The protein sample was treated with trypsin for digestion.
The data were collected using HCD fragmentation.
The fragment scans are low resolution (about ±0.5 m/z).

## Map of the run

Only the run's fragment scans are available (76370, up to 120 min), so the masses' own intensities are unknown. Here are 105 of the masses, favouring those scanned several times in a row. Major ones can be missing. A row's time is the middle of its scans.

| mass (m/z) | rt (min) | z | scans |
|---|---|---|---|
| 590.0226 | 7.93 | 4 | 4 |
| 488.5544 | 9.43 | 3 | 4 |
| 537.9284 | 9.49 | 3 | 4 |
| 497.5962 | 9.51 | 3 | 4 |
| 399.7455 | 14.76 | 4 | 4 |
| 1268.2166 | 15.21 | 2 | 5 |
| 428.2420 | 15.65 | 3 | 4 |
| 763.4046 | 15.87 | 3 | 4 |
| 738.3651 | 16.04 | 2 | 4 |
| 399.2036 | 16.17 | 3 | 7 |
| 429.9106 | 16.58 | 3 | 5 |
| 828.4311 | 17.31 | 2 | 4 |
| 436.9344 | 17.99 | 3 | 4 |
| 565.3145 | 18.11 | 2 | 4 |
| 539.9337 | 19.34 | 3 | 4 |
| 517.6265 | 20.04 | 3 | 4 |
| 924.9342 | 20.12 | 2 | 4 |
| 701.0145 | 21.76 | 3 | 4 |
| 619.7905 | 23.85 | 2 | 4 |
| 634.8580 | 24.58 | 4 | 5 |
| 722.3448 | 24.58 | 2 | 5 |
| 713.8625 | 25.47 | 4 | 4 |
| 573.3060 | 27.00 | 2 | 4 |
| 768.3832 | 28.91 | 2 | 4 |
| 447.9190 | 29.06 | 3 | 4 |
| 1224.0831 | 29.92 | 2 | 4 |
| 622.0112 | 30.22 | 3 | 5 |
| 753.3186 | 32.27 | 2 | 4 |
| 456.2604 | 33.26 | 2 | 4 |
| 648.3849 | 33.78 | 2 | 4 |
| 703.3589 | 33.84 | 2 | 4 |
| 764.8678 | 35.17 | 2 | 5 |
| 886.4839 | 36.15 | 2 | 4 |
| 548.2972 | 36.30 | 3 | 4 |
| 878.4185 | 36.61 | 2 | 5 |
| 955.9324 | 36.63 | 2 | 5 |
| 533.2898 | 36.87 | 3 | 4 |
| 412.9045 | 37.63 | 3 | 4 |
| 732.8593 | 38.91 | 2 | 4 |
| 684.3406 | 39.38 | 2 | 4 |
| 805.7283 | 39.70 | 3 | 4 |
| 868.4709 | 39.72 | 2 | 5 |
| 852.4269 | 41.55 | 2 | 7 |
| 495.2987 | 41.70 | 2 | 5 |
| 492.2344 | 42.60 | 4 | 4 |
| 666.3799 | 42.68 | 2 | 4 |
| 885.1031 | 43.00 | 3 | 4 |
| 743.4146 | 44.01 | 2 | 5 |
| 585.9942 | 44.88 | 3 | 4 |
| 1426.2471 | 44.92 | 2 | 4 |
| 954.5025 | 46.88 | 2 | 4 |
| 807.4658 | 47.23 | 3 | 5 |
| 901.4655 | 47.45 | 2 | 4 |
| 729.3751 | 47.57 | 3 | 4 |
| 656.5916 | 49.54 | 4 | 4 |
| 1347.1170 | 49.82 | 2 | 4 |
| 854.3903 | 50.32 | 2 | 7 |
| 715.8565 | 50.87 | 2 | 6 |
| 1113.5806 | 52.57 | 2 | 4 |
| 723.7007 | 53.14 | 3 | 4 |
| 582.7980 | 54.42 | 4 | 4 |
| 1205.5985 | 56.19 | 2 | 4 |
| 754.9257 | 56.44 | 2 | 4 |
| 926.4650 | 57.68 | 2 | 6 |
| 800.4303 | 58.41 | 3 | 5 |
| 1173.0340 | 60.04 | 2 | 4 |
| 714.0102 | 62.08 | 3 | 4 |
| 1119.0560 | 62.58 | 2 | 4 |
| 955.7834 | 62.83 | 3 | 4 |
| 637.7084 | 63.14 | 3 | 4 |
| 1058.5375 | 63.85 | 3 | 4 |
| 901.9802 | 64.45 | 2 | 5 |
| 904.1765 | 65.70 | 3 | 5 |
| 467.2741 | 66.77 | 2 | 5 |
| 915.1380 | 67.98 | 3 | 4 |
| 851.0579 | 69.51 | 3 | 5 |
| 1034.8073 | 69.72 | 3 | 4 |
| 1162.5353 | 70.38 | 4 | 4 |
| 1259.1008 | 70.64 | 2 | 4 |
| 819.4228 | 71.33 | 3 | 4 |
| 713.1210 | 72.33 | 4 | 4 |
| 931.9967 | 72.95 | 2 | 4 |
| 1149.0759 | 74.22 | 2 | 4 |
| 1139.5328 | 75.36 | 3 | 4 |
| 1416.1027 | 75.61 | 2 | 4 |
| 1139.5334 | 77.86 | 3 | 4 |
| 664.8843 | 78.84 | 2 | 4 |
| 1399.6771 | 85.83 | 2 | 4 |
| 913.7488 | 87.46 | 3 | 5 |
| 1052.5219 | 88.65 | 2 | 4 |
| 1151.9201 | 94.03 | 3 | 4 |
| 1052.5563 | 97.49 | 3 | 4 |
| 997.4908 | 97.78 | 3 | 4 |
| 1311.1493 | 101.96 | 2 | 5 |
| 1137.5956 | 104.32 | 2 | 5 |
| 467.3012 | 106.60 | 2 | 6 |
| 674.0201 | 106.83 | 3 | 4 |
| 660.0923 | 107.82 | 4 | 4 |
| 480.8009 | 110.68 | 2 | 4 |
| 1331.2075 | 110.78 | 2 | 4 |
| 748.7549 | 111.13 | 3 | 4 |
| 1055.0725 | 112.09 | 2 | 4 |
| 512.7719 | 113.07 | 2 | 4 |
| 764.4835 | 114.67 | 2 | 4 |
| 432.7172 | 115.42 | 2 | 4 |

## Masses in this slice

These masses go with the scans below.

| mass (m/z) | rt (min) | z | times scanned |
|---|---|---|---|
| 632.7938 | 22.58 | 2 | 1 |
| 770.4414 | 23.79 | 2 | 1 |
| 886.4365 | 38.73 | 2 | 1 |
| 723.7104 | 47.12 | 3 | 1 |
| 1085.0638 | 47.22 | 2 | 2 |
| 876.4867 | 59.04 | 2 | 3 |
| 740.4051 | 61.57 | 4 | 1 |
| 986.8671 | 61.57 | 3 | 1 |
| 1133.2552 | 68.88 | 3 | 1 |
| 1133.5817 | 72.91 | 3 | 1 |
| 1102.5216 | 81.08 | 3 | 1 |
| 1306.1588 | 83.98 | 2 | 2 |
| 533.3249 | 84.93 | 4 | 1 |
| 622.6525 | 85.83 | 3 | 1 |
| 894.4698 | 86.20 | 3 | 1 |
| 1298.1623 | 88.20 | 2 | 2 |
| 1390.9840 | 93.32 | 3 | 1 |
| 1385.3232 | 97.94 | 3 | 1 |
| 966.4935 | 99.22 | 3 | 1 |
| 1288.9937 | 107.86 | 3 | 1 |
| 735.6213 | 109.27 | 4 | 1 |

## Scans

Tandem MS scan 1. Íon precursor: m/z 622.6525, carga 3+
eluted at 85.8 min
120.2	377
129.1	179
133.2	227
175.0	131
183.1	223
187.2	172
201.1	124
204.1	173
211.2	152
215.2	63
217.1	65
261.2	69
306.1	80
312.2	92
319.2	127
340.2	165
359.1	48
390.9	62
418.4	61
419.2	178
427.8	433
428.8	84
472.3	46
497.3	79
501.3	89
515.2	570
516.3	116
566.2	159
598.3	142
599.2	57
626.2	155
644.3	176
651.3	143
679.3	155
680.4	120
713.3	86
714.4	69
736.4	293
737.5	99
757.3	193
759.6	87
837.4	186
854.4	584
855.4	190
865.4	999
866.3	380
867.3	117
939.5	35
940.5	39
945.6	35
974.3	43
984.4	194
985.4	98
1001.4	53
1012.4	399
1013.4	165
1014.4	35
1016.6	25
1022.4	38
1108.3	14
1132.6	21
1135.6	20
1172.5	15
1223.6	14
Call: STETM(ox)IGEMINLGLKGR (0.75)
Fragment matches:
| m/z | ion |
|---|---|
| 865.4 | b8 |
| 866.3 | b8 isotope |
| 736.4 | b7 |
| 837.4 | b16-H2O^2 or a8 |
| 419.2 | b4 |
| 340.2 | b6^2 |
| 566.2 | b5 |
| 679.3 | b6 |
| 651.3 | a6 or y12^2 |
| 175.0 | y1 |
| 737.5 | b7 isotope |
| 501.3 | y9^2 |
| 215.2 | y2-NH3 |
| 1223.6 | b11 |

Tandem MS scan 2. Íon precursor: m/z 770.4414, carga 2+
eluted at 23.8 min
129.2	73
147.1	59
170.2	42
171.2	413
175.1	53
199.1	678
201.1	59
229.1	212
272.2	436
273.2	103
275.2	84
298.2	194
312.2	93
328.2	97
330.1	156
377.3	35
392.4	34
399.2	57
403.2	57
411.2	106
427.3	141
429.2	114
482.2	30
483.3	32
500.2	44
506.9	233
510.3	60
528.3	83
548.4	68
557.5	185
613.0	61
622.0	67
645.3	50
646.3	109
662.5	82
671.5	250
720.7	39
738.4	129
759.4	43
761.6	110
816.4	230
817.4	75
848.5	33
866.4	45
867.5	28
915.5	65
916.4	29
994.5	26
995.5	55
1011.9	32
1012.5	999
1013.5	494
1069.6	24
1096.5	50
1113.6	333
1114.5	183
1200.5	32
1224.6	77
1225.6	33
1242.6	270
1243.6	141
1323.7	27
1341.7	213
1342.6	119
Call: VVVETPVGLNEKQK (0.99)
Fragment matches:
| m/z | ion |
|---|---|
| 1012.5 | y9 |
| 199.1 | b2 |
| 1013.5 | y9 isotope |
| 171.2 | a2 |
| 1113.6 | y10 |
| 1242.6 | y11 |
| 671.5 | y12^2 |
| 506.9 | y9^2 |
| 816.4 | y7 |
| 1341.7 | y12 |
| 298.2 | b3 |
| 557.5 | y10^2 |
| 1114.5 | y10 isotope |
| 427.3 | b4 |
| 1243.6 | y11 isotope |
| 1342.6 | y12 isotope |
| 761.6 | p-H2O^2 |
| 646.3 | y5 |
| 275.2 | y2 |
| 528.3 | b5 |
| 662.5 | y12-H2O^2 |
| 1224.6 | y11-H2O |
| 817.4 | y7 isotope |
| 622.0 | y11^2 |
| 915.5 | y8 |
| 510.3 | b5-H2O |
| 147.1 | y1 |
| 403.2 | y3 |
| 399.2 | a4 |
| 995.5 | y9-NH3 |
| 1096.5 | y10-NH3 |
| 866.4 | a9 |
| 500.2 | a5 |
| 759.4 | y6 |
| 916.4 | y8 isotope |
| 1323.7 | y12-H2O |
| 994.5 | y9-H2O |

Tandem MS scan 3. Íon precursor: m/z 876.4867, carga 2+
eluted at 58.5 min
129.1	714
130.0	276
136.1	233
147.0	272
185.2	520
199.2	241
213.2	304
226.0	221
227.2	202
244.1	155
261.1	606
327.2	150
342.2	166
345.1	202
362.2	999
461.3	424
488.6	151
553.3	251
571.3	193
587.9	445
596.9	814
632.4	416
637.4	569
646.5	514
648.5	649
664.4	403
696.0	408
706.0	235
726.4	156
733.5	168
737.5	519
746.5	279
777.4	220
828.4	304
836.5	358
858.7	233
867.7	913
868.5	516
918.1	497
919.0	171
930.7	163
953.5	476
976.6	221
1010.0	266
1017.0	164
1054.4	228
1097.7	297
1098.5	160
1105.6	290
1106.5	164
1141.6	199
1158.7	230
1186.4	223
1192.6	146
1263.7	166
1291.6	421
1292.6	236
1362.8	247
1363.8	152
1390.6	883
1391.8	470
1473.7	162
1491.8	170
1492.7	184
Call: ILDDLRHLESVVTNK (0.99)
Fragment matches:
| m/z | ion |
|---|---|
| 362.2 | y3 |
| 867.7 | p-H2O^2 |
| 1390.6 | b12 |
| 596.9 | b10^2 |
| 129.1 | y1-H2O |
| 648.5 | y11^2 |
| 261.1 | y2 |
| 646.5 | b11^2 |
| 1391.8 | b12 isotope |
| 461.3 | y4 |
| 1291.6 | b11 |
| 696.0 | b12^2 |
| 1105.6 | b9 |
| 746.5 | b13^2 |
| 147.0 | y1 |
| 553.3 | b9^2 |
| 199.2 | a2 |
| 1292.6 | b11 isotope |
| 706.0 | y12^2 |
| 976.6 | b8 |
| 345.1 | y3-NH3 |
| 1492.7 | b13 isotope |
| 1491.8 | b13 |
| 342.2 | b3 |
| 1106.5 | b9 isotope |
| 1473.7 | b13-H2O |
| 726.4 | b6 |
| 244.1 | y2-NH3 |
| 1192.6 | b10 |

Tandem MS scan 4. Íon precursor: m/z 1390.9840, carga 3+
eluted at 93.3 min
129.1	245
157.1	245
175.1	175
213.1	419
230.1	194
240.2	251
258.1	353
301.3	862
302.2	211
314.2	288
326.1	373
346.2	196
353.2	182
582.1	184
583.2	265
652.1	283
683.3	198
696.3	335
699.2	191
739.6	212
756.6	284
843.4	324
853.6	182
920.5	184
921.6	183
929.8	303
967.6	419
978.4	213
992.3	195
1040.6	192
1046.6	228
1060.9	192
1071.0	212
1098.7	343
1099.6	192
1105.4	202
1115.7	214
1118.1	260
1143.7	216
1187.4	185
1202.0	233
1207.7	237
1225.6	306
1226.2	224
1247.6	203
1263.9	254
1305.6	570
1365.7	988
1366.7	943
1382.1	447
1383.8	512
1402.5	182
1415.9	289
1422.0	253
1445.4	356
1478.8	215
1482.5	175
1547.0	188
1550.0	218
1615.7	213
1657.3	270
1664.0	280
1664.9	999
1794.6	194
Call: GVTPDIIM(ox)PTGNEETETGEKFEDNALPWDSIDAATYVK via the M+1 peak (0.65) or GVTPDIIM(ox)PTGN(deam)EETETGEKFEDNALPWDSIDAATYVK (0.15)
Fragment matches under the best match:
| m/z | ion |
|---|---|
| 1365.7 | y12 |
| 1366.7 | y12 isotope |
| 967.6 | y9 |
| 258.1 | b3 |
| 1098.7 | b11 |
| 696.3 | b7 |
| 843.4 | b8 |
| 1664.0 | y15 |
| 583.2 | b6 |
| 240.2 | b3-H2O |
| 129.1 | a2 or y1-H2O |
| 157.1 | b2 |
| 1550.0 | y14 |
| 1478.8 | y13 |
| 1615.7 | y29^2 |
| 683.3 | y12^2 |
| 1794.6 | y32^2 |
| 230.1 | a3 |
| 1099.6 | b11 isotope |

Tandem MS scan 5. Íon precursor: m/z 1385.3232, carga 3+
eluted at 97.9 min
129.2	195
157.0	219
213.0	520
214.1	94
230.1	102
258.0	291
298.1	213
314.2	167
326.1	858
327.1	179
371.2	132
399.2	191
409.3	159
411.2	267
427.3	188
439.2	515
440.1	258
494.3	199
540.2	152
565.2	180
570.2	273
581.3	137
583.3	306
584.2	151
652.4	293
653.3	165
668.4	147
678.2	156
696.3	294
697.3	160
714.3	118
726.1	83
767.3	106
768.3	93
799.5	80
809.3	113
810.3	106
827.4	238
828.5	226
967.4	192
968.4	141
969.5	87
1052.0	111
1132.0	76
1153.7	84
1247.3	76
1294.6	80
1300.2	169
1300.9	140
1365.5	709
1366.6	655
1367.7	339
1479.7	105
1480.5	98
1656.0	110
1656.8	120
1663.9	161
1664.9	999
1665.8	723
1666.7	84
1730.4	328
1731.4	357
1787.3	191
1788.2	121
Call: GVTPDIIMPTGNEETETGEKFEDNALPWDSIDAATYVK (0.90)
Fragment matches:
| m/z | ion |
|---|---|
| 1365.5 | y12 |
| 1366.6 | y12 isotope |
| 583.3 | b6 |
| 696.3 | b7 |
| 652.4 | y6 |
| 258.0 | b3 |
| 827.4 | b8 |
| 157.0 | b2 |
| 967.4 | y9 |
| 1787.3 | b33^2 |
| 565.2 | b6-H2O |
| 1300.2 | y23^2 |
| 653.3 | y6 isotope |
| 1663.9 | y15 |
| 697.3 | b7 isotope |
| 409.3 | y3 |
| 678.2 | b7-H2O |
| 584.2 | b6 isotope |
| 968.4 | y9 isotope |
| 581.3 | y5 |
| 809.3 | b8-H2O |
| 767.3 | y7 |
| 1479.7 | y26^2 |
| 230.1 | a3 |
| 1153.7 | y31^3 |
| 799.5 | a8 |

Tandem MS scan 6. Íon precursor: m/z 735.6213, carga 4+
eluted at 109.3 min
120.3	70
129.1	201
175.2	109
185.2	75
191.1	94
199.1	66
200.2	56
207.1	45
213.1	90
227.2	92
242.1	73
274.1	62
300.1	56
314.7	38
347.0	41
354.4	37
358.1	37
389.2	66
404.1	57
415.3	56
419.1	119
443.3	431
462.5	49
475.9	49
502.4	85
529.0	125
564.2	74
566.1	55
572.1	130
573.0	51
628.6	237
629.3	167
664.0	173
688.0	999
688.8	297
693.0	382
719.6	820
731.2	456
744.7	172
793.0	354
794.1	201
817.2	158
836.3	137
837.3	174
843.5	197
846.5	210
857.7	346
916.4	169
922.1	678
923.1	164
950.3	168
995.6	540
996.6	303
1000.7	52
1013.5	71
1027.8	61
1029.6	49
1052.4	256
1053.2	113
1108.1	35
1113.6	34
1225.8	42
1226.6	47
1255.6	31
Call: (ac)-MTESFAQLFEESLKEIETRPGSIVR (0.90)
Fragment matches:
| m/z | ion |
|---|---|
| 922.1 | y16^2 |
| 995.6 | y17^2 |
| 731.2 | p-H2O^4 |
| 443.3 | y8^2 |
| 693.0 | y12^2 |
| 793.0 | y14^2 |
| 857.7 | y15^2 |
| 1052.4 | y18^2 |
| 837.3 | b7 |
| 664.0 | y17^3 |
| 744.7 | y19^3 |
| 950.3 | b8 |
| 572.1 | y15^3 |
| 529.0 | y14^3 |
| 419.1 | b7^2 |
| 175.2 | y1 |
| 564.2 | y10^2 |
| 274.1 | y2 |
| 1027.8 | b17^2 |
| 404.1 | b3 |
| 462.5 | y12^3 |
| 1226.6 | b10 |
| 314.7 | y6^2 |

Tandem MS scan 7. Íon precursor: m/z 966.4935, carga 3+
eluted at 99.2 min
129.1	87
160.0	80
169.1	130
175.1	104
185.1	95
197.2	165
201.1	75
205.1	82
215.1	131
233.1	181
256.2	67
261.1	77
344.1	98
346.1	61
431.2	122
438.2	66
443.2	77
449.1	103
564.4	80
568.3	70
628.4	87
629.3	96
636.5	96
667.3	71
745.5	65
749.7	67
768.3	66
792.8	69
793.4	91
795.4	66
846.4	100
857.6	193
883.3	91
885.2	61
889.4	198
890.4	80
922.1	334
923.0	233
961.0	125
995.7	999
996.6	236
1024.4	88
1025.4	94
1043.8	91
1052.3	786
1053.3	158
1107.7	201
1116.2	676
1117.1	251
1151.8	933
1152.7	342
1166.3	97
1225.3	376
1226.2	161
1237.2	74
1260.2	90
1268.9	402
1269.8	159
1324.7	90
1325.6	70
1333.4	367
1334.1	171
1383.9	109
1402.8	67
Compared with scan 6, this peptide measures about 42.00 Da lighter. Recurring here: that scan's y1, y8^2, y10^2, y14^2, y15^2, y16^2, y17^2 and y18^2. Moved by the same mass: that scan's b7 to 795.4.
Call: MTESFAQLFEESLKEIETRPGSIVR (0.99)
Fragment matches:
| m/z | ion |
|---|---|
| 995.7 | y17^2 |
| 1151.8 | y20^2 |
| 1052.3 | y18^2 |
| 1116.2 | y19^2 |
| 1268.9 | y22^2 |
| 1225.3 | y21^2 |
| 1333.4 | y23^2 |
| 922.1 | y16^2 |
| 889.4 | y23^3 |
| 857.6 | y15^2 |
| 233.1 | b2 |
| 215.1 | b2-H2O |
| 431.2 | b4-H2O |
| 1383.9 | y24^2 |
| 175.1 | y1 |
| 449.1 | b4 |
| 846.4 | y22^3 |
| 344.1 | b3-H2O |
| 793.4 | y14^2 |
| 628.4 | y6 |
| 205.1 | a2 |
| 564.4 | y10^2 |
| 443.2 | y8^2 |
| 667.3 | b6 |
| 568.3 | a5 |
| 256.2 | y2-H2O |
| 749.7 | y13^2 |
| 768.3 | y20^3 |
| 795.4 | b7 |

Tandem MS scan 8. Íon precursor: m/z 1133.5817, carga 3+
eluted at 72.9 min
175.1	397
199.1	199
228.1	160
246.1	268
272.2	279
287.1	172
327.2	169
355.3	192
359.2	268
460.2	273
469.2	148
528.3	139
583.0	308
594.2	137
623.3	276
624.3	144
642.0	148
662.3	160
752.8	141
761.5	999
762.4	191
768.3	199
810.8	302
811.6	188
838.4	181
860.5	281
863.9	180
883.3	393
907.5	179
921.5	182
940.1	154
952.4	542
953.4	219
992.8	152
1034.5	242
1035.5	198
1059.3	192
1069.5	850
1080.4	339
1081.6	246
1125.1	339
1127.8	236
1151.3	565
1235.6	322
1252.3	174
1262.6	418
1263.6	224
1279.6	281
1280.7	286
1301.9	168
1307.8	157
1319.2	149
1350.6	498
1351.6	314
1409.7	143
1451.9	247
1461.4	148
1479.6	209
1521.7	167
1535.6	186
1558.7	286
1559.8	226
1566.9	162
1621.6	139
Call: RVVNPSDDPIAASQAVVLSQ(deam)AQAQNSQYTLAR (0.45) or RVVNPSDDPIAASQAVVLSQAQ(deam)AQNSQYTLAR (0.35) or RVVNPSDDPIAASQAVVLSQAQAQN(deam)SQYTLAR (0.05) or RVVNPSDDPIAASQAVVLSQAQAQ(deam)NSQYTLAR (0.05)
Fragment matches under the best match:
| m/z | ion |
|---|---|
| 761.5 | b15^2 |
| 1151.3 | y10 or b23-H2O^2 |
| 952.4 | y8 |
| 1350.6 | y12 |
| 175.1 | y1 |
| 883.3 | b8 |
| 1125.1 | b22^2 |
| 1080.4 | y9 |
| 1235.6 | b12 |
| 1351.6 | y12 isotope |
| 583.0 | b11^2 |
| 810.8 | b16^2 |
| 860.5 | b17^2 |
| 1279.6 | y11 |
| 623.3 | y5 |
| 460.2 | y4 |
| 246.1 | y2 |
| 359.2 | y3 |
| 1081.6 | y9 isotope |
| 1127.8 | p-H2O^3 |
| 953.4 | y8 isotope |
| 1479.6 | y13 |
| 768.3 | b7 |
| 355.3 | b3 |
| 838.4 | y7 |
| 327.2 | a3 or b6^2 |
| 1521.7 | b15 |
| 228.1 | a2 |
| 662.3 | b13^2 |
| 469.2 | b4 |
| 624.3 | y5 isotope |
| 1621.6 | y31^2 |

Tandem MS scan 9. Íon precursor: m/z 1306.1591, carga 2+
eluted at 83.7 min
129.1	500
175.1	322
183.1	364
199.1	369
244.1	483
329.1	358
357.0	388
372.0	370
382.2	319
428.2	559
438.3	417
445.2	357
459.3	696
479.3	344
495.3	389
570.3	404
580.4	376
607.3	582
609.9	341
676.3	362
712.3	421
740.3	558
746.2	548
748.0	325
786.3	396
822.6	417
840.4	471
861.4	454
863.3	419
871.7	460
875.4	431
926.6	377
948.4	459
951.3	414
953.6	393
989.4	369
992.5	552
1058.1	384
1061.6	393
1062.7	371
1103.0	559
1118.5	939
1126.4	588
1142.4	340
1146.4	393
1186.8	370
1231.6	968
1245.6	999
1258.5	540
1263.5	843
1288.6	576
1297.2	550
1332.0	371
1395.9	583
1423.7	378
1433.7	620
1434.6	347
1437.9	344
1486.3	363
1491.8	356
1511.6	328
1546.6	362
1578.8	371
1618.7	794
Call: AINEQPLNLGQGIW(ox)LSDSAEGNLR (0.40)
Fragment matches:
| m/z | ion |
|---|---|
| 1263.5 | y11 |
| 1618.7 | y15 |
| 459.3 | y4 |
| 1433.7 | y13 |
| 428.2 | b4 |
| 1297.2 | p-H2O^2 |
| 746.2 | y7 |
| 948.4 | y9 |
| 861.4 | y8 |
| 1434.6 | y13 isotope |
| 175.1 | y1 |

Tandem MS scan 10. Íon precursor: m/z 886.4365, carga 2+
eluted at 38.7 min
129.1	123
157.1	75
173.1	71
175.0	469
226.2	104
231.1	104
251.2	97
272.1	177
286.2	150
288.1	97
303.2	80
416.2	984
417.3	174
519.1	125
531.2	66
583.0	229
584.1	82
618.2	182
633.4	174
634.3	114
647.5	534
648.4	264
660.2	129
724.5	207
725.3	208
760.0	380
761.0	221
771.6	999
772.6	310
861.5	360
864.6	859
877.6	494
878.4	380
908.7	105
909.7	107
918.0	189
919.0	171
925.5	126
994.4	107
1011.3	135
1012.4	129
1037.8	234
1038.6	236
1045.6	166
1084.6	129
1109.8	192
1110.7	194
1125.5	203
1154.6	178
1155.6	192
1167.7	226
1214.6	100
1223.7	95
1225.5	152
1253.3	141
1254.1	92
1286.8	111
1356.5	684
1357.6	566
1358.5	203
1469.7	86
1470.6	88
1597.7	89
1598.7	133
Call: TEGGFRLYTESDLQR (0.99)
Fragment matches:
| m/z | ion |
|---|---|
| 771.6 | y13^2 |
| 416.2 | y3 |
| 1356.5 | b12 |
| 1357.6 | b12 isotope |
| 877.6 | p-H2O^2 |
| 175.0 | y1 |
| 618.2 | y5 |
| 1154.6 | b10 |
| 417.3 | y3 isotope |
| 286.2 | y2-NH3 |
| 1011.3 | y8 |
| 994.4 | y8-NH3 |
| 231.1 | b2 |
| 288.1 | b3 |
| 1597.7 | b14 |
| 1470.6 | b13 isotope |
| 1469.7 | b13 |
| 303.2 | y2 |
| 157.1 | y1-H2O |
| 531.2 | y4 |

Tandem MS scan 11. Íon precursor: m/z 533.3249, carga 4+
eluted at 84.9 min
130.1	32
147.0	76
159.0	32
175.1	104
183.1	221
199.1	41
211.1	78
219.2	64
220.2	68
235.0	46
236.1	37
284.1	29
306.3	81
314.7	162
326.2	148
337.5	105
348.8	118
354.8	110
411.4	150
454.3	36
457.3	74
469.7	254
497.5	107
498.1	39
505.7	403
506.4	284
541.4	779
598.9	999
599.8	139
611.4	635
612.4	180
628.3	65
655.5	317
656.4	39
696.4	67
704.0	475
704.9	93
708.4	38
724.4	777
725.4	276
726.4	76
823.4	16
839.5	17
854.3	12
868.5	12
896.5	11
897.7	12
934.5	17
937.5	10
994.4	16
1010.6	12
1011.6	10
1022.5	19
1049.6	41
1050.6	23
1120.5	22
Call: LIRVEIPIDAPGIDALLRR (0.99)
Fragment matches:
| m/z | ion |
|---|---|
| 598.9 | y11^2 |
| 541.4 | y10^2 |
| 724.4 | b6 |
| 611.4 | b5 |
| 704.0 | y13^2 |
| 505.7 | y9^2 |
| 655.5 | y12^2 |
| 725.4 | b6 isotope |
| 469.7 | y13^3 |
| 612.4 | b5 isotope |
| 314.7 | y5^2 |
| 411.4 | b7^2 |
| 337.5 | y9^3 |
| 175.1 | y1 |
| 306.3 | b5^2 |
| 457.3 | y8^2 |
| 696.4 | a6 |
| 628.3 | y5 |
| 1049.6 | b9 |
| 199.1 | a2 |
| 454.3 | a4 |
| 1050.6 | b9 isotope |
| 1120.5 | b10 |
| 934.5 | b8 |
| 1010.6 | y9 |

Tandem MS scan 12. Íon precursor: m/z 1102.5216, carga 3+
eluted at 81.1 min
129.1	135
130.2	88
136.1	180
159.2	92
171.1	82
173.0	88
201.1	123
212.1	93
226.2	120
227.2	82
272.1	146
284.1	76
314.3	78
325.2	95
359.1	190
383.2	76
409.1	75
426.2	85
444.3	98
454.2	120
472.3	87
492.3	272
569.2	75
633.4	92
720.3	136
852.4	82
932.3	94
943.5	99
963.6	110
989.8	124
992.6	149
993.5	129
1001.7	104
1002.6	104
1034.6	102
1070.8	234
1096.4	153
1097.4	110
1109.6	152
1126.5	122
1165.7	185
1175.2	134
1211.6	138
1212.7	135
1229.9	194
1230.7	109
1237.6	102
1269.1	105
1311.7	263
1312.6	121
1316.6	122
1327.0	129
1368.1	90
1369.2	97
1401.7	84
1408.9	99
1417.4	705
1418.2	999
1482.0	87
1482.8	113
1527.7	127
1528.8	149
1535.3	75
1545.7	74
Call: IGTAEPDYGALYEGRN(deam)PGFYVEANPMPTFK (0.40)
Fragment matches:
| m/z | ion |
|---|---|
| 1417.4 | y25^2 |
| 492.3 | y4 |
| 1311.7 | y23^2 |
| 1229.9 | y22^2 |
| 136.1 | immonium Y |
| 1109.6 | y19^2 |
| 272.1 | b3 |
| 720.3 | y6 |
| 129.1 | y1-H2O |
| 454.2 | b5-H2O |
| 963.6 | y17^2 |
| 1034.6 | y9 |
| 1369.2 | y24^2 |
| 325.2 | b4-H2O |
| 932.3 | b18^2 |
| 1482.0 | y26^2 |
| 472.3 | b5 |
| 171.1 | b2 |
| 569.2 | b6 |

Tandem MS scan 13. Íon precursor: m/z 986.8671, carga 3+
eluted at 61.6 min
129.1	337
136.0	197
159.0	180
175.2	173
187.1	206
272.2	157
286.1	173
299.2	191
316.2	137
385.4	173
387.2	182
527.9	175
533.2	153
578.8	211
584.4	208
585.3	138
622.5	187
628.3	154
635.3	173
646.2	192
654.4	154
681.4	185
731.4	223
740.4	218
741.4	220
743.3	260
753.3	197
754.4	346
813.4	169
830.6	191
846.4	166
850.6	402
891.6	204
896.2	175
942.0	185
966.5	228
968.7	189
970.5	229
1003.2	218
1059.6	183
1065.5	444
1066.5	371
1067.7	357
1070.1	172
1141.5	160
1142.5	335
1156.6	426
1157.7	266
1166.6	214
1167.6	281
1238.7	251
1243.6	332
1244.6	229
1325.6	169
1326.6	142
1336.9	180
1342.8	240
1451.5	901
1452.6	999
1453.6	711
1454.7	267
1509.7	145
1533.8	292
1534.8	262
Call: AIMVNGRVVNIASYQVSPNDVVSIREK (0.90)
Fragment matches:
| m/z | ion |
|---|---|
| 1065.5 | b20^2 |
| 1156.6 | y10 |
| 129.1 | y1-H2O |
| 1243.6 | y11 |
| 1167.6 | b11 |
| 1157.7 | y10 isotope |
| 1238.7 | b12 |
| 1342.8 | y12 |
| 1244.6 | y11 isotope |
| 731.4 | y6 |
| 578.8 | y10^2 |
| 584.4 | b11^2 |
| 136.0 | immonium Y |
| 830.6 | y7 |
| 622.5 | y11^2 |
| 942.0 | b18-NH3^2 or b18-H2O^2 |
| 1059.6 | y9 |
| 527.9 | b10^2 |
| 654.4 | b13-H2O^2 |
| 316.2 | b3 |

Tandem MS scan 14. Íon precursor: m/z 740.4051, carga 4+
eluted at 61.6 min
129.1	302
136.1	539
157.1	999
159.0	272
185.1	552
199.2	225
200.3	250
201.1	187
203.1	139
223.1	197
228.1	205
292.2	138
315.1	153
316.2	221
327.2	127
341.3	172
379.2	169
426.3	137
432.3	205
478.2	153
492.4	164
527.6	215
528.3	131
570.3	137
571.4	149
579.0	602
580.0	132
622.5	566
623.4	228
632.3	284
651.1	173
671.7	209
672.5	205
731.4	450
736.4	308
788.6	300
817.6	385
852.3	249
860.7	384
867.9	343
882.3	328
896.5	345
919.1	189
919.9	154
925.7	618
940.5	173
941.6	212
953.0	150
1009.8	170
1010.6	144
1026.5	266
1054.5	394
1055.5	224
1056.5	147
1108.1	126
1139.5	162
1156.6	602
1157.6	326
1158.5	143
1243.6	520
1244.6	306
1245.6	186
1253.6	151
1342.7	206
Same neutral mass as scan 13, at another charge and at about the same time. Recurring here: scan 13's b3, y6, y10, y10^2, y11, y11^2 and y12.
Call: AIMVNGRVVNIASYQVSPNDVVSIREK (0.99)
Fragment matches:
| m/z | ion |
|---|---|
| 157.1 | a2 |
| 925.7 | y25^3 |
| 579.0 | y10^2 |
| 1156.6 | y10 |
| 622.5 | y11^2 |
| 185.1 | b2 |
| 136.1 | immonium Y |
| 1243.6 | y11 |
| 731.4 | y6 |
| 1054.5 | b10 |
| 817.6 | y14^2 |
| 860.7 | y15^2 |
| 896.5 | y16^2 |
| 1157.6 | y10 isotope |
| 1244.6 | y11 isotope |
| 129.1 | y1-H2O |
| 632.3 | y5 |
| 1055.5 | b10 isotope |
| 316.2 | b3 |
| 941.6 | b18-H2O^2 |
| 1342.7 | y12 |
| 432.3 | y3 |
| 940.5 | b9 |
| 1139.5 | y10-NH3 or a11 |
| 953.0 | y17^2 |

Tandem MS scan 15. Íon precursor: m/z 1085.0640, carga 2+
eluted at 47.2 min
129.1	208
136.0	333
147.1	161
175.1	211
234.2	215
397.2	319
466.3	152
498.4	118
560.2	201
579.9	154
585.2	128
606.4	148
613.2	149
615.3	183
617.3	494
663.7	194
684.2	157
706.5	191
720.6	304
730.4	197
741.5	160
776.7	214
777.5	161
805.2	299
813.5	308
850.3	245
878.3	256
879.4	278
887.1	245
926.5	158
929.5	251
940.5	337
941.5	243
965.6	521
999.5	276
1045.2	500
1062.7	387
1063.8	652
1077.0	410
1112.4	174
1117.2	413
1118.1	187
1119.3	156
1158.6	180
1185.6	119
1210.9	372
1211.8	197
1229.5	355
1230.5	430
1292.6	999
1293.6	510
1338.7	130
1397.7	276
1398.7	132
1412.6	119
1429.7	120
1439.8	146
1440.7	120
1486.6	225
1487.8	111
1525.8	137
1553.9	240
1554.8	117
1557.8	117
Call: RLVEYHQMTAPLIGYYSK (0.99)
Fragment matches:
| m/z | ion |
|---|---|
| 617.3 | y5 |
| 1077.0 | p-NH3^2 |
| 1229.5 | b10 |
| 940.5 | y8 |
| 136.0 | immonium Y |
| 397.2 | y3 |
| 720.6 | b12^2 |
| 887.1 | b15^2 |
| 941.5 | y8 isotope |
| 234.2 | y2 |
| 129.1 | a1 or y1-H2O |
| 560.2 | y4 |
| 730.4 | y6 |
| 663.7 | b11^2 |
| 615.3 | b10^2 |
| 1158.6 | b9 |
| 1112.4 | y10 |
| 147.1 | y1 |
| 926.5 | b7 |
| 579.9 | b9^2 |
| 1439.8 | b12 |
| 1440.7 | b12 isotope |
| 498.4 | b4 |

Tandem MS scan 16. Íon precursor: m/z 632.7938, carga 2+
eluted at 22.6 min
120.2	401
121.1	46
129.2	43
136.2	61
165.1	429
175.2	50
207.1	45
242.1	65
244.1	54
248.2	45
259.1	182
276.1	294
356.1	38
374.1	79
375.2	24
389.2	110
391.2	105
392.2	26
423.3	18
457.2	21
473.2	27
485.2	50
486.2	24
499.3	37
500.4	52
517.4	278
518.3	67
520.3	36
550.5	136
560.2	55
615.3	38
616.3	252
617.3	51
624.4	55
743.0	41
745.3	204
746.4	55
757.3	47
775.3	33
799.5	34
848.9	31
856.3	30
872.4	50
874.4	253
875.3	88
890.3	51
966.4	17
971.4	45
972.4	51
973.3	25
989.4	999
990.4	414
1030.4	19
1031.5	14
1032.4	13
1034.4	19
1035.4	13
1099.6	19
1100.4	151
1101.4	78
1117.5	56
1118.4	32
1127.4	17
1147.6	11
Call: FQDEEVQRDV (0.99)
Fragment matches:
| m/z | ion |
|---|---|
| 989.4 | y8 |
| 990.4 | y8 isotope |
| 276.1 | b2 |
| 517.4 | y4 |
| 874.4 | y7 |
| 616.3 | y5 |
| 745.3 | y6 |
| 259.1 | b2-NH3 |
| 1100.4 | y9-NH3 |
| 550.5 | y9-H2O^2 |
| 389.2 | y3 |
| 391.2 | b3 |
| 875.3 | y7 isotope |
| 374.1 | b3-NH3 |
| 1101.4 | y9-NH3 isotope |
| 518.3 | y4 isotope |
| 1117.5 | y9 |
| 746.4 | y6 isotope |
| 617.3 | y5 isotope |
| 972.4 | y8-NH3 |
| 971.4 | y8-H2O |
| 248.2 | a2 |
| 520.3 | b4 |
| 1118.4 | y9 isotope |
| 856.3 | y7-H2O |
| 392.2 | b3 isotope |
| 973.3 | y8-NH3 isotope |
| 375.2 | b3-NH3 isotope |
| 1099.6 | y9-H2O |
| 1032.4 | b8 |
| 1147.6 | b9 |

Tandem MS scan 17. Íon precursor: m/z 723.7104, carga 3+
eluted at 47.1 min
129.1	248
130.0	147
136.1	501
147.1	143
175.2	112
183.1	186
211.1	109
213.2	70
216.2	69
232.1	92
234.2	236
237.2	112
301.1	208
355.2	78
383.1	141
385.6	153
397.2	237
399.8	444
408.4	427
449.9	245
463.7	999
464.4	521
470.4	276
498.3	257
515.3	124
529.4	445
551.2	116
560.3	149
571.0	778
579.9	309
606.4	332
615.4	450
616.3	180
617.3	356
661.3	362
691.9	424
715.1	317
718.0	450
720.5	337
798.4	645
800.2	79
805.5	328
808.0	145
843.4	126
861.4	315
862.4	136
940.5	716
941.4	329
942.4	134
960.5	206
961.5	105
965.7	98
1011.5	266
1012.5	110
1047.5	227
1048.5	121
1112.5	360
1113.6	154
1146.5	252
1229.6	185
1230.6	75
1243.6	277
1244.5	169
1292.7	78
The same neutral mass as scan 15, in a different charge state and at about the same time. The peaks in common include scan 15's b12^2, y1, y2, y3, y4, y5, y8 and y10.
Call: RLVEYHQMTAPLIGYYSK (0.99)
Fragment matches:
| m/z | ion |
|---|---|
| 463.7 | b7^2 |
| 571.0 | b9-H2O^2 |
| 940.5 | y8 |
| 798.4 | b6 |
| 136.1 | immonium Y |
| 615.4 | b10^2 |
| 718.0 | p-H2O^3 |
| 529.4 | b8^2 |
| 399.8 | b6^2 |
| 661.3 | b5 |
| 1112.5 | y10 |
| 617.3 | y5 |
| 720.5 | b12^2 |
| 606.4 | b10-H2O^2 |
| 941.4 | y8 isotope |
| 805.5 | b14^2 |
| 579.9 | b9^2 |
| 1243.6 | y11 |
| 1011.5 | y9 |
| 498.3 | b4 |
| 129.1 | a1 |
| 397.2 | y3 |
| 234.2 | y2 |
| 1229.6 | b10 |
| 1244.5 | y11 isotope |
| 1113.6 | y10 isotope |
| 560.3 | y4 |
| 147.1 | y1 |
| 843.4 | y7 |
| 1012.5 | y9 isotope |
| 1230.6 | b10 isotope |
| 216.2 | y2-H2O |

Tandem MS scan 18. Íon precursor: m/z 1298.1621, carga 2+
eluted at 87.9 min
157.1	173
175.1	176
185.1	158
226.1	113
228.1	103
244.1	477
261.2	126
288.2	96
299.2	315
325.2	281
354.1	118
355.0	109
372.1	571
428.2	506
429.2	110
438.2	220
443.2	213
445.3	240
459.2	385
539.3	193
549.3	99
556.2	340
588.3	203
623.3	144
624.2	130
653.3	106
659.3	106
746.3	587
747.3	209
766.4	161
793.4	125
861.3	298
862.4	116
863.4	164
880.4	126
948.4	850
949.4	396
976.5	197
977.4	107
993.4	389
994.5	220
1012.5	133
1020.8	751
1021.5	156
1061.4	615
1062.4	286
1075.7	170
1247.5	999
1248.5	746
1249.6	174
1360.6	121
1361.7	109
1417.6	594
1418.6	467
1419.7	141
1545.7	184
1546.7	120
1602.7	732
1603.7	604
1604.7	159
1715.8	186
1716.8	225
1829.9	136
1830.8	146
Call: AINEQPLNLGQGIWLSDSAEGNLR (0.99)
Fragment matches:
| m/z | ion |
|---|---|
| 1247.5 | y11 |
| 948.4 | y9 |
| 1020.8 | y19^2 |
| 1248.5 | y11 isotope |
| 1602.7 | y15 |
| 1061.4 | y10 |
| 1603.7 | y15 isotope |
| 1417.6 | y13 |
| 746.3 | y7 |
| 428.2 | b4 |
| 1418.6 | y13 isotope |
| 949.4 | y9 isotope |
| 993.4 | b9 |
| 459.2 | y4 |
| 556.2 | b5 |
| 299.2 | b3 |
| 861.3 | y8 |
| 1062.4 | y10 isotope |
| 1716.8 | b16-H2O |
| 994.5 | b9 isotope |
| 747.3 | y7 isotope |
| 588.3 | y5 |
| 976.5 | b9-NH3 |
| 539.3 | b5-NH3 |
| 1715.8 | y16 |
| 1545.7 | y14 |
| 175.1 | y1 |
| 157.1 | a2 or y1-H2O |
| 1075.7 | y20-H2O^2 |
| 863.4 | b8-NH3 |
| 766.4 | b7 |
| 185.1 | b2 |
| 1830.8 | y17 isotope |
| 1829.9 | y17 |
| 880.4 | b8 |
| 1360.6 | y12 |
| 1546.7 | y14 isotope |
| 429.2 | b4 isotope |
| 1361.7 | y12 isotope |
| 977.4 | b9-NH3 isotope |
| 653.3 | b6 |
| 659.3 | y6 |
| 288.2 | y2 |

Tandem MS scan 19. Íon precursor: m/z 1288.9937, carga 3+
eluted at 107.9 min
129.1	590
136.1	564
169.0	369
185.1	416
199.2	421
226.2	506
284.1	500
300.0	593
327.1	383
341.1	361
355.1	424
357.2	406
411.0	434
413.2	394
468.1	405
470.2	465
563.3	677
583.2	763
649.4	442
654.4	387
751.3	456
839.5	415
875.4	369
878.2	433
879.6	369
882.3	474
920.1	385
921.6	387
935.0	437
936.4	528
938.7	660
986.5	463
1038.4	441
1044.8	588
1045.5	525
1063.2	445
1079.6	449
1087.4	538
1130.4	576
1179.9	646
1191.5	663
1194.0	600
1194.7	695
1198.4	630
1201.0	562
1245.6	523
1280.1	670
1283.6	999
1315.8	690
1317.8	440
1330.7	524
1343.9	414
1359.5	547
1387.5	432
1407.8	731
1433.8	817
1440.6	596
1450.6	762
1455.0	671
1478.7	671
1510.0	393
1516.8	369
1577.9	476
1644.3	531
Call: LLQDFFNGRDLNKSINPDEAVAYGAAVQAAILMGDK (0.90)
Fragment matches:
| m/z | ion |
|---|---|
| 1433.8 | b12 |
| 1407.8 | y14 |
| 563.3 | y5 |
| 1478.7 | y15 |
| 938.7 | b16^2 |
| 1194.0 | b21^2 |
| 129.1 | y1-H2O |
| 1044.8 | b18^2 |
| 136.1 | immonium Y |
| 1045.5 | y10 |
| 1577.9 | y16 |
| 470.2 | b4 |
| 199.2 | a2 |

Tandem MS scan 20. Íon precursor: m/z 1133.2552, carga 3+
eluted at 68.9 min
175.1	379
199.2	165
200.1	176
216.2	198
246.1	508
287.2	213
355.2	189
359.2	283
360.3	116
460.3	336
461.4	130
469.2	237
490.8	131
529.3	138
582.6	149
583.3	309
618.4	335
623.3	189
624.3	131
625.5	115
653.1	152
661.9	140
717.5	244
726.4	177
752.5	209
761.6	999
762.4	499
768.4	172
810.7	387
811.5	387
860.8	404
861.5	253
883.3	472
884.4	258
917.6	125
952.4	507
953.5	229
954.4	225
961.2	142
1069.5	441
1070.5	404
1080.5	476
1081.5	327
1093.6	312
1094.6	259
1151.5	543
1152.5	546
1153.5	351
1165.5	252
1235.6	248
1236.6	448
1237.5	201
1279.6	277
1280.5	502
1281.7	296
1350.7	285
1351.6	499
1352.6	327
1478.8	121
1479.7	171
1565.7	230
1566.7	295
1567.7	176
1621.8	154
Call: RVVNPSDDPIAASQAVVLSQAQAQNSQYTLAR (0.99)
Fragment matches:
| m/z | ion |
|---|---|
| 761.6 | b15^2 |
| 1151.5 | y10 |
| 246.1 | y2 |
| 952.4 | y8 |
| 1280.5 | b25^2 |
| 1080.5 | y9 |
| 883.3 | b8 |
| 860.8 | b17^2 |
| 810.7 | b16^2 |
| 175.1 | y1 |
| 460.3 | y4 |
| 618.4 | b12^2 |
| 1081.5 | y9 isotope |
| 1093.6 | b10 |
| 1350.7 | y12 |
| 359.2 | y3 |
| 1279.6 | y11 |
| 1094.6 | b10 isotope |
| 884.4 | b8 isotope |
| 1235.6 | b12 |
| 469.2 | b4 |
| 1565.7 | y14 |
| 953.5 | y8 isotope |
| 355.2 | b3 |
| 623.3 | y5 |
| 726.4 | b14^2 |
| 768.4 | b7 |
| 1621.8 | y31^2 |
| 661.9 | b13^2 |
| 490.8 | b9^2 |
| 461.4 | y4 isotope |
| 1478.8 | y13 |

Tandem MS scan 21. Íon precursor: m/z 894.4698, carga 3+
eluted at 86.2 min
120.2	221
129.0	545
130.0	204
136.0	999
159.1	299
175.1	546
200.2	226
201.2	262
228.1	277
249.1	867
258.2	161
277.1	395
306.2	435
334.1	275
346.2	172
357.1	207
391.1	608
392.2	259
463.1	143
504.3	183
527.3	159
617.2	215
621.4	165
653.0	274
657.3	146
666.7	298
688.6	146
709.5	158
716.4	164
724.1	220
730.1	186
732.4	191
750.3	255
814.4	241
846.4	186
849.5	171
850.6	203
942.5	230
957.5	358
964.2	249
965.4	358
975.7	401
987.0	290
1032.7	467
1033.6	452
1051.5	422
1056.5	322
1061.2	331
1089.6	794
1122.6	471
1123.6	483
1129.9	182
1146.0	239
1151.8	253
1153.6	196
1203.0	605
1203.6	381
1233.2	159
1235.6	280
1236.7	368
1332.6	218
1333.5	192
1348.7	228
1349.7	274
Call: YLNLLDYSHN(deam)VLLASDVEQFAKK (0.45) or YLNLLDYSHNVLLASDVEQFAKK via the M+1 peak (0.10)
Fragment matches under the best match:
| m/z | ion |
|---|---|
| 136.0 | immonium Y |
| 249.1 | a2 |
| 1089.6 | y19^2 |
| 391.1 | b3 |
| 1203.0 | y21^2 |
| 129.0 | y1-H2O |
| 1122.6 | y10 |
| 1032.7 | y18^2 |
| 1051.5 | y9 |
| 975.7 | y17^2 |
| 277.1 | b2 |
| 957.5 | b17-H2O^2 |
| 965.4 | b8-NH3 |
| 1235.6 | y11 |
| 750.3 | y6 |
| 1146.0 | y20^2 |
| 1348.7 | y12 |
| 724.1 | b12^2 or y13^2 |
| 617.2 | b5 |
| 850.6 | y15^2 or b15-H2O^2 |
| 732.4 | b6 |
| 504.3 | b4 |
| 346.2 | y3 |
| 849.5 | y7 |
| 621.4 | y5 |
| 258.2 | y2-NH3 |

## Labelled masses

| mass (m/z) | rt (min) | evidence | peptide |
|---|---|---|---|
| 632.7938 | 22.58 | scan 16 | FQDEEVQRDV |
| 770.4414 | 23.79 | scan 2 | VVVETPVGLNEKQK |
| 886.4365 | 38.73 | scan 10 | TEGGFRLYTESDLQR |
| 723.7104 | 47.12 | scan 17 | RLVEYHQMTAPLIGYYSK |
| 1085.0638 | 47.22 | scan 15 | RLVEYHQMTAPLIGYYSK |
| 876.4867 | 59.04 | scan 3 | ILDDLRHLESVVTNK |
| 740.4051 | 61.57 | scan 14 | AIMVNGRVVNIASYQVSPNDVVSIREK |
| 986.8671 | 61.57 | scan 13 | AIMVNGRVVNIASYQVSPNDVVSIREK |
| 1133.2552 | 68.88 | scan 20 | RVVNPSDDPIAASQAVVLSQAQAQNSQYTLAR |
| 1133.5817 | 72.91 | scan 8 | RVVNPSDDPIAASQAVVLSQ(deam)AQAQNSQYTLAR (site uncertain) |
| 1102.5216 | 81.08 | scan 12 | IGTAEPDYGALYEGRN(deam)PGFYVEANPMPTFK (only a guess) |
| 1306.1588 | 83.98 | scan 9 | AINEQPLNLGQGIW(ox)LSDSAEGNLR (only a guess) |
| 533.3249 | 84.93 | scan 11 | LIRVEIPIDAPGIDALLRR |
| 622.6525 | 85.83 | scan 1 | STETM(ox)IGEMINLGLKGR (uncertain) |
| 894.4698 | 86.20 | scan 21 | YLNLLDYSHN(deam)VLLASDVEQFAKK (only a guess) |
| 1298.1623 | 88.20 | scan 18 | AINEQPLNLGQGIWLSDSAEGNLR |
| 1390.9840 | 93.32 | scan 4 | GVTPDIIM(ox)PTGNEETETGEKFEDNALPWDSIDAATYVK via the M+1 peak (uncertain) |
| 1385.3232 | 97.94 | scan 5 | GVTPDIIMPTGNEETETGEKFEDNALPWDSIDAATYVK |
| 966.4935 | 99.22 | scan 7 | MTESFAQLFEESLKEIETRPGSIVR |
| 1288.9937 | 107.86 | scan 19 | LLQDFFNGRDLNKSINPDEAVAYGAAVQAAILMGDK |
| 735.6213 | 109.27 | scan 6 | (ac)-MTESFAQLFEESLKEIETRPGSIVR |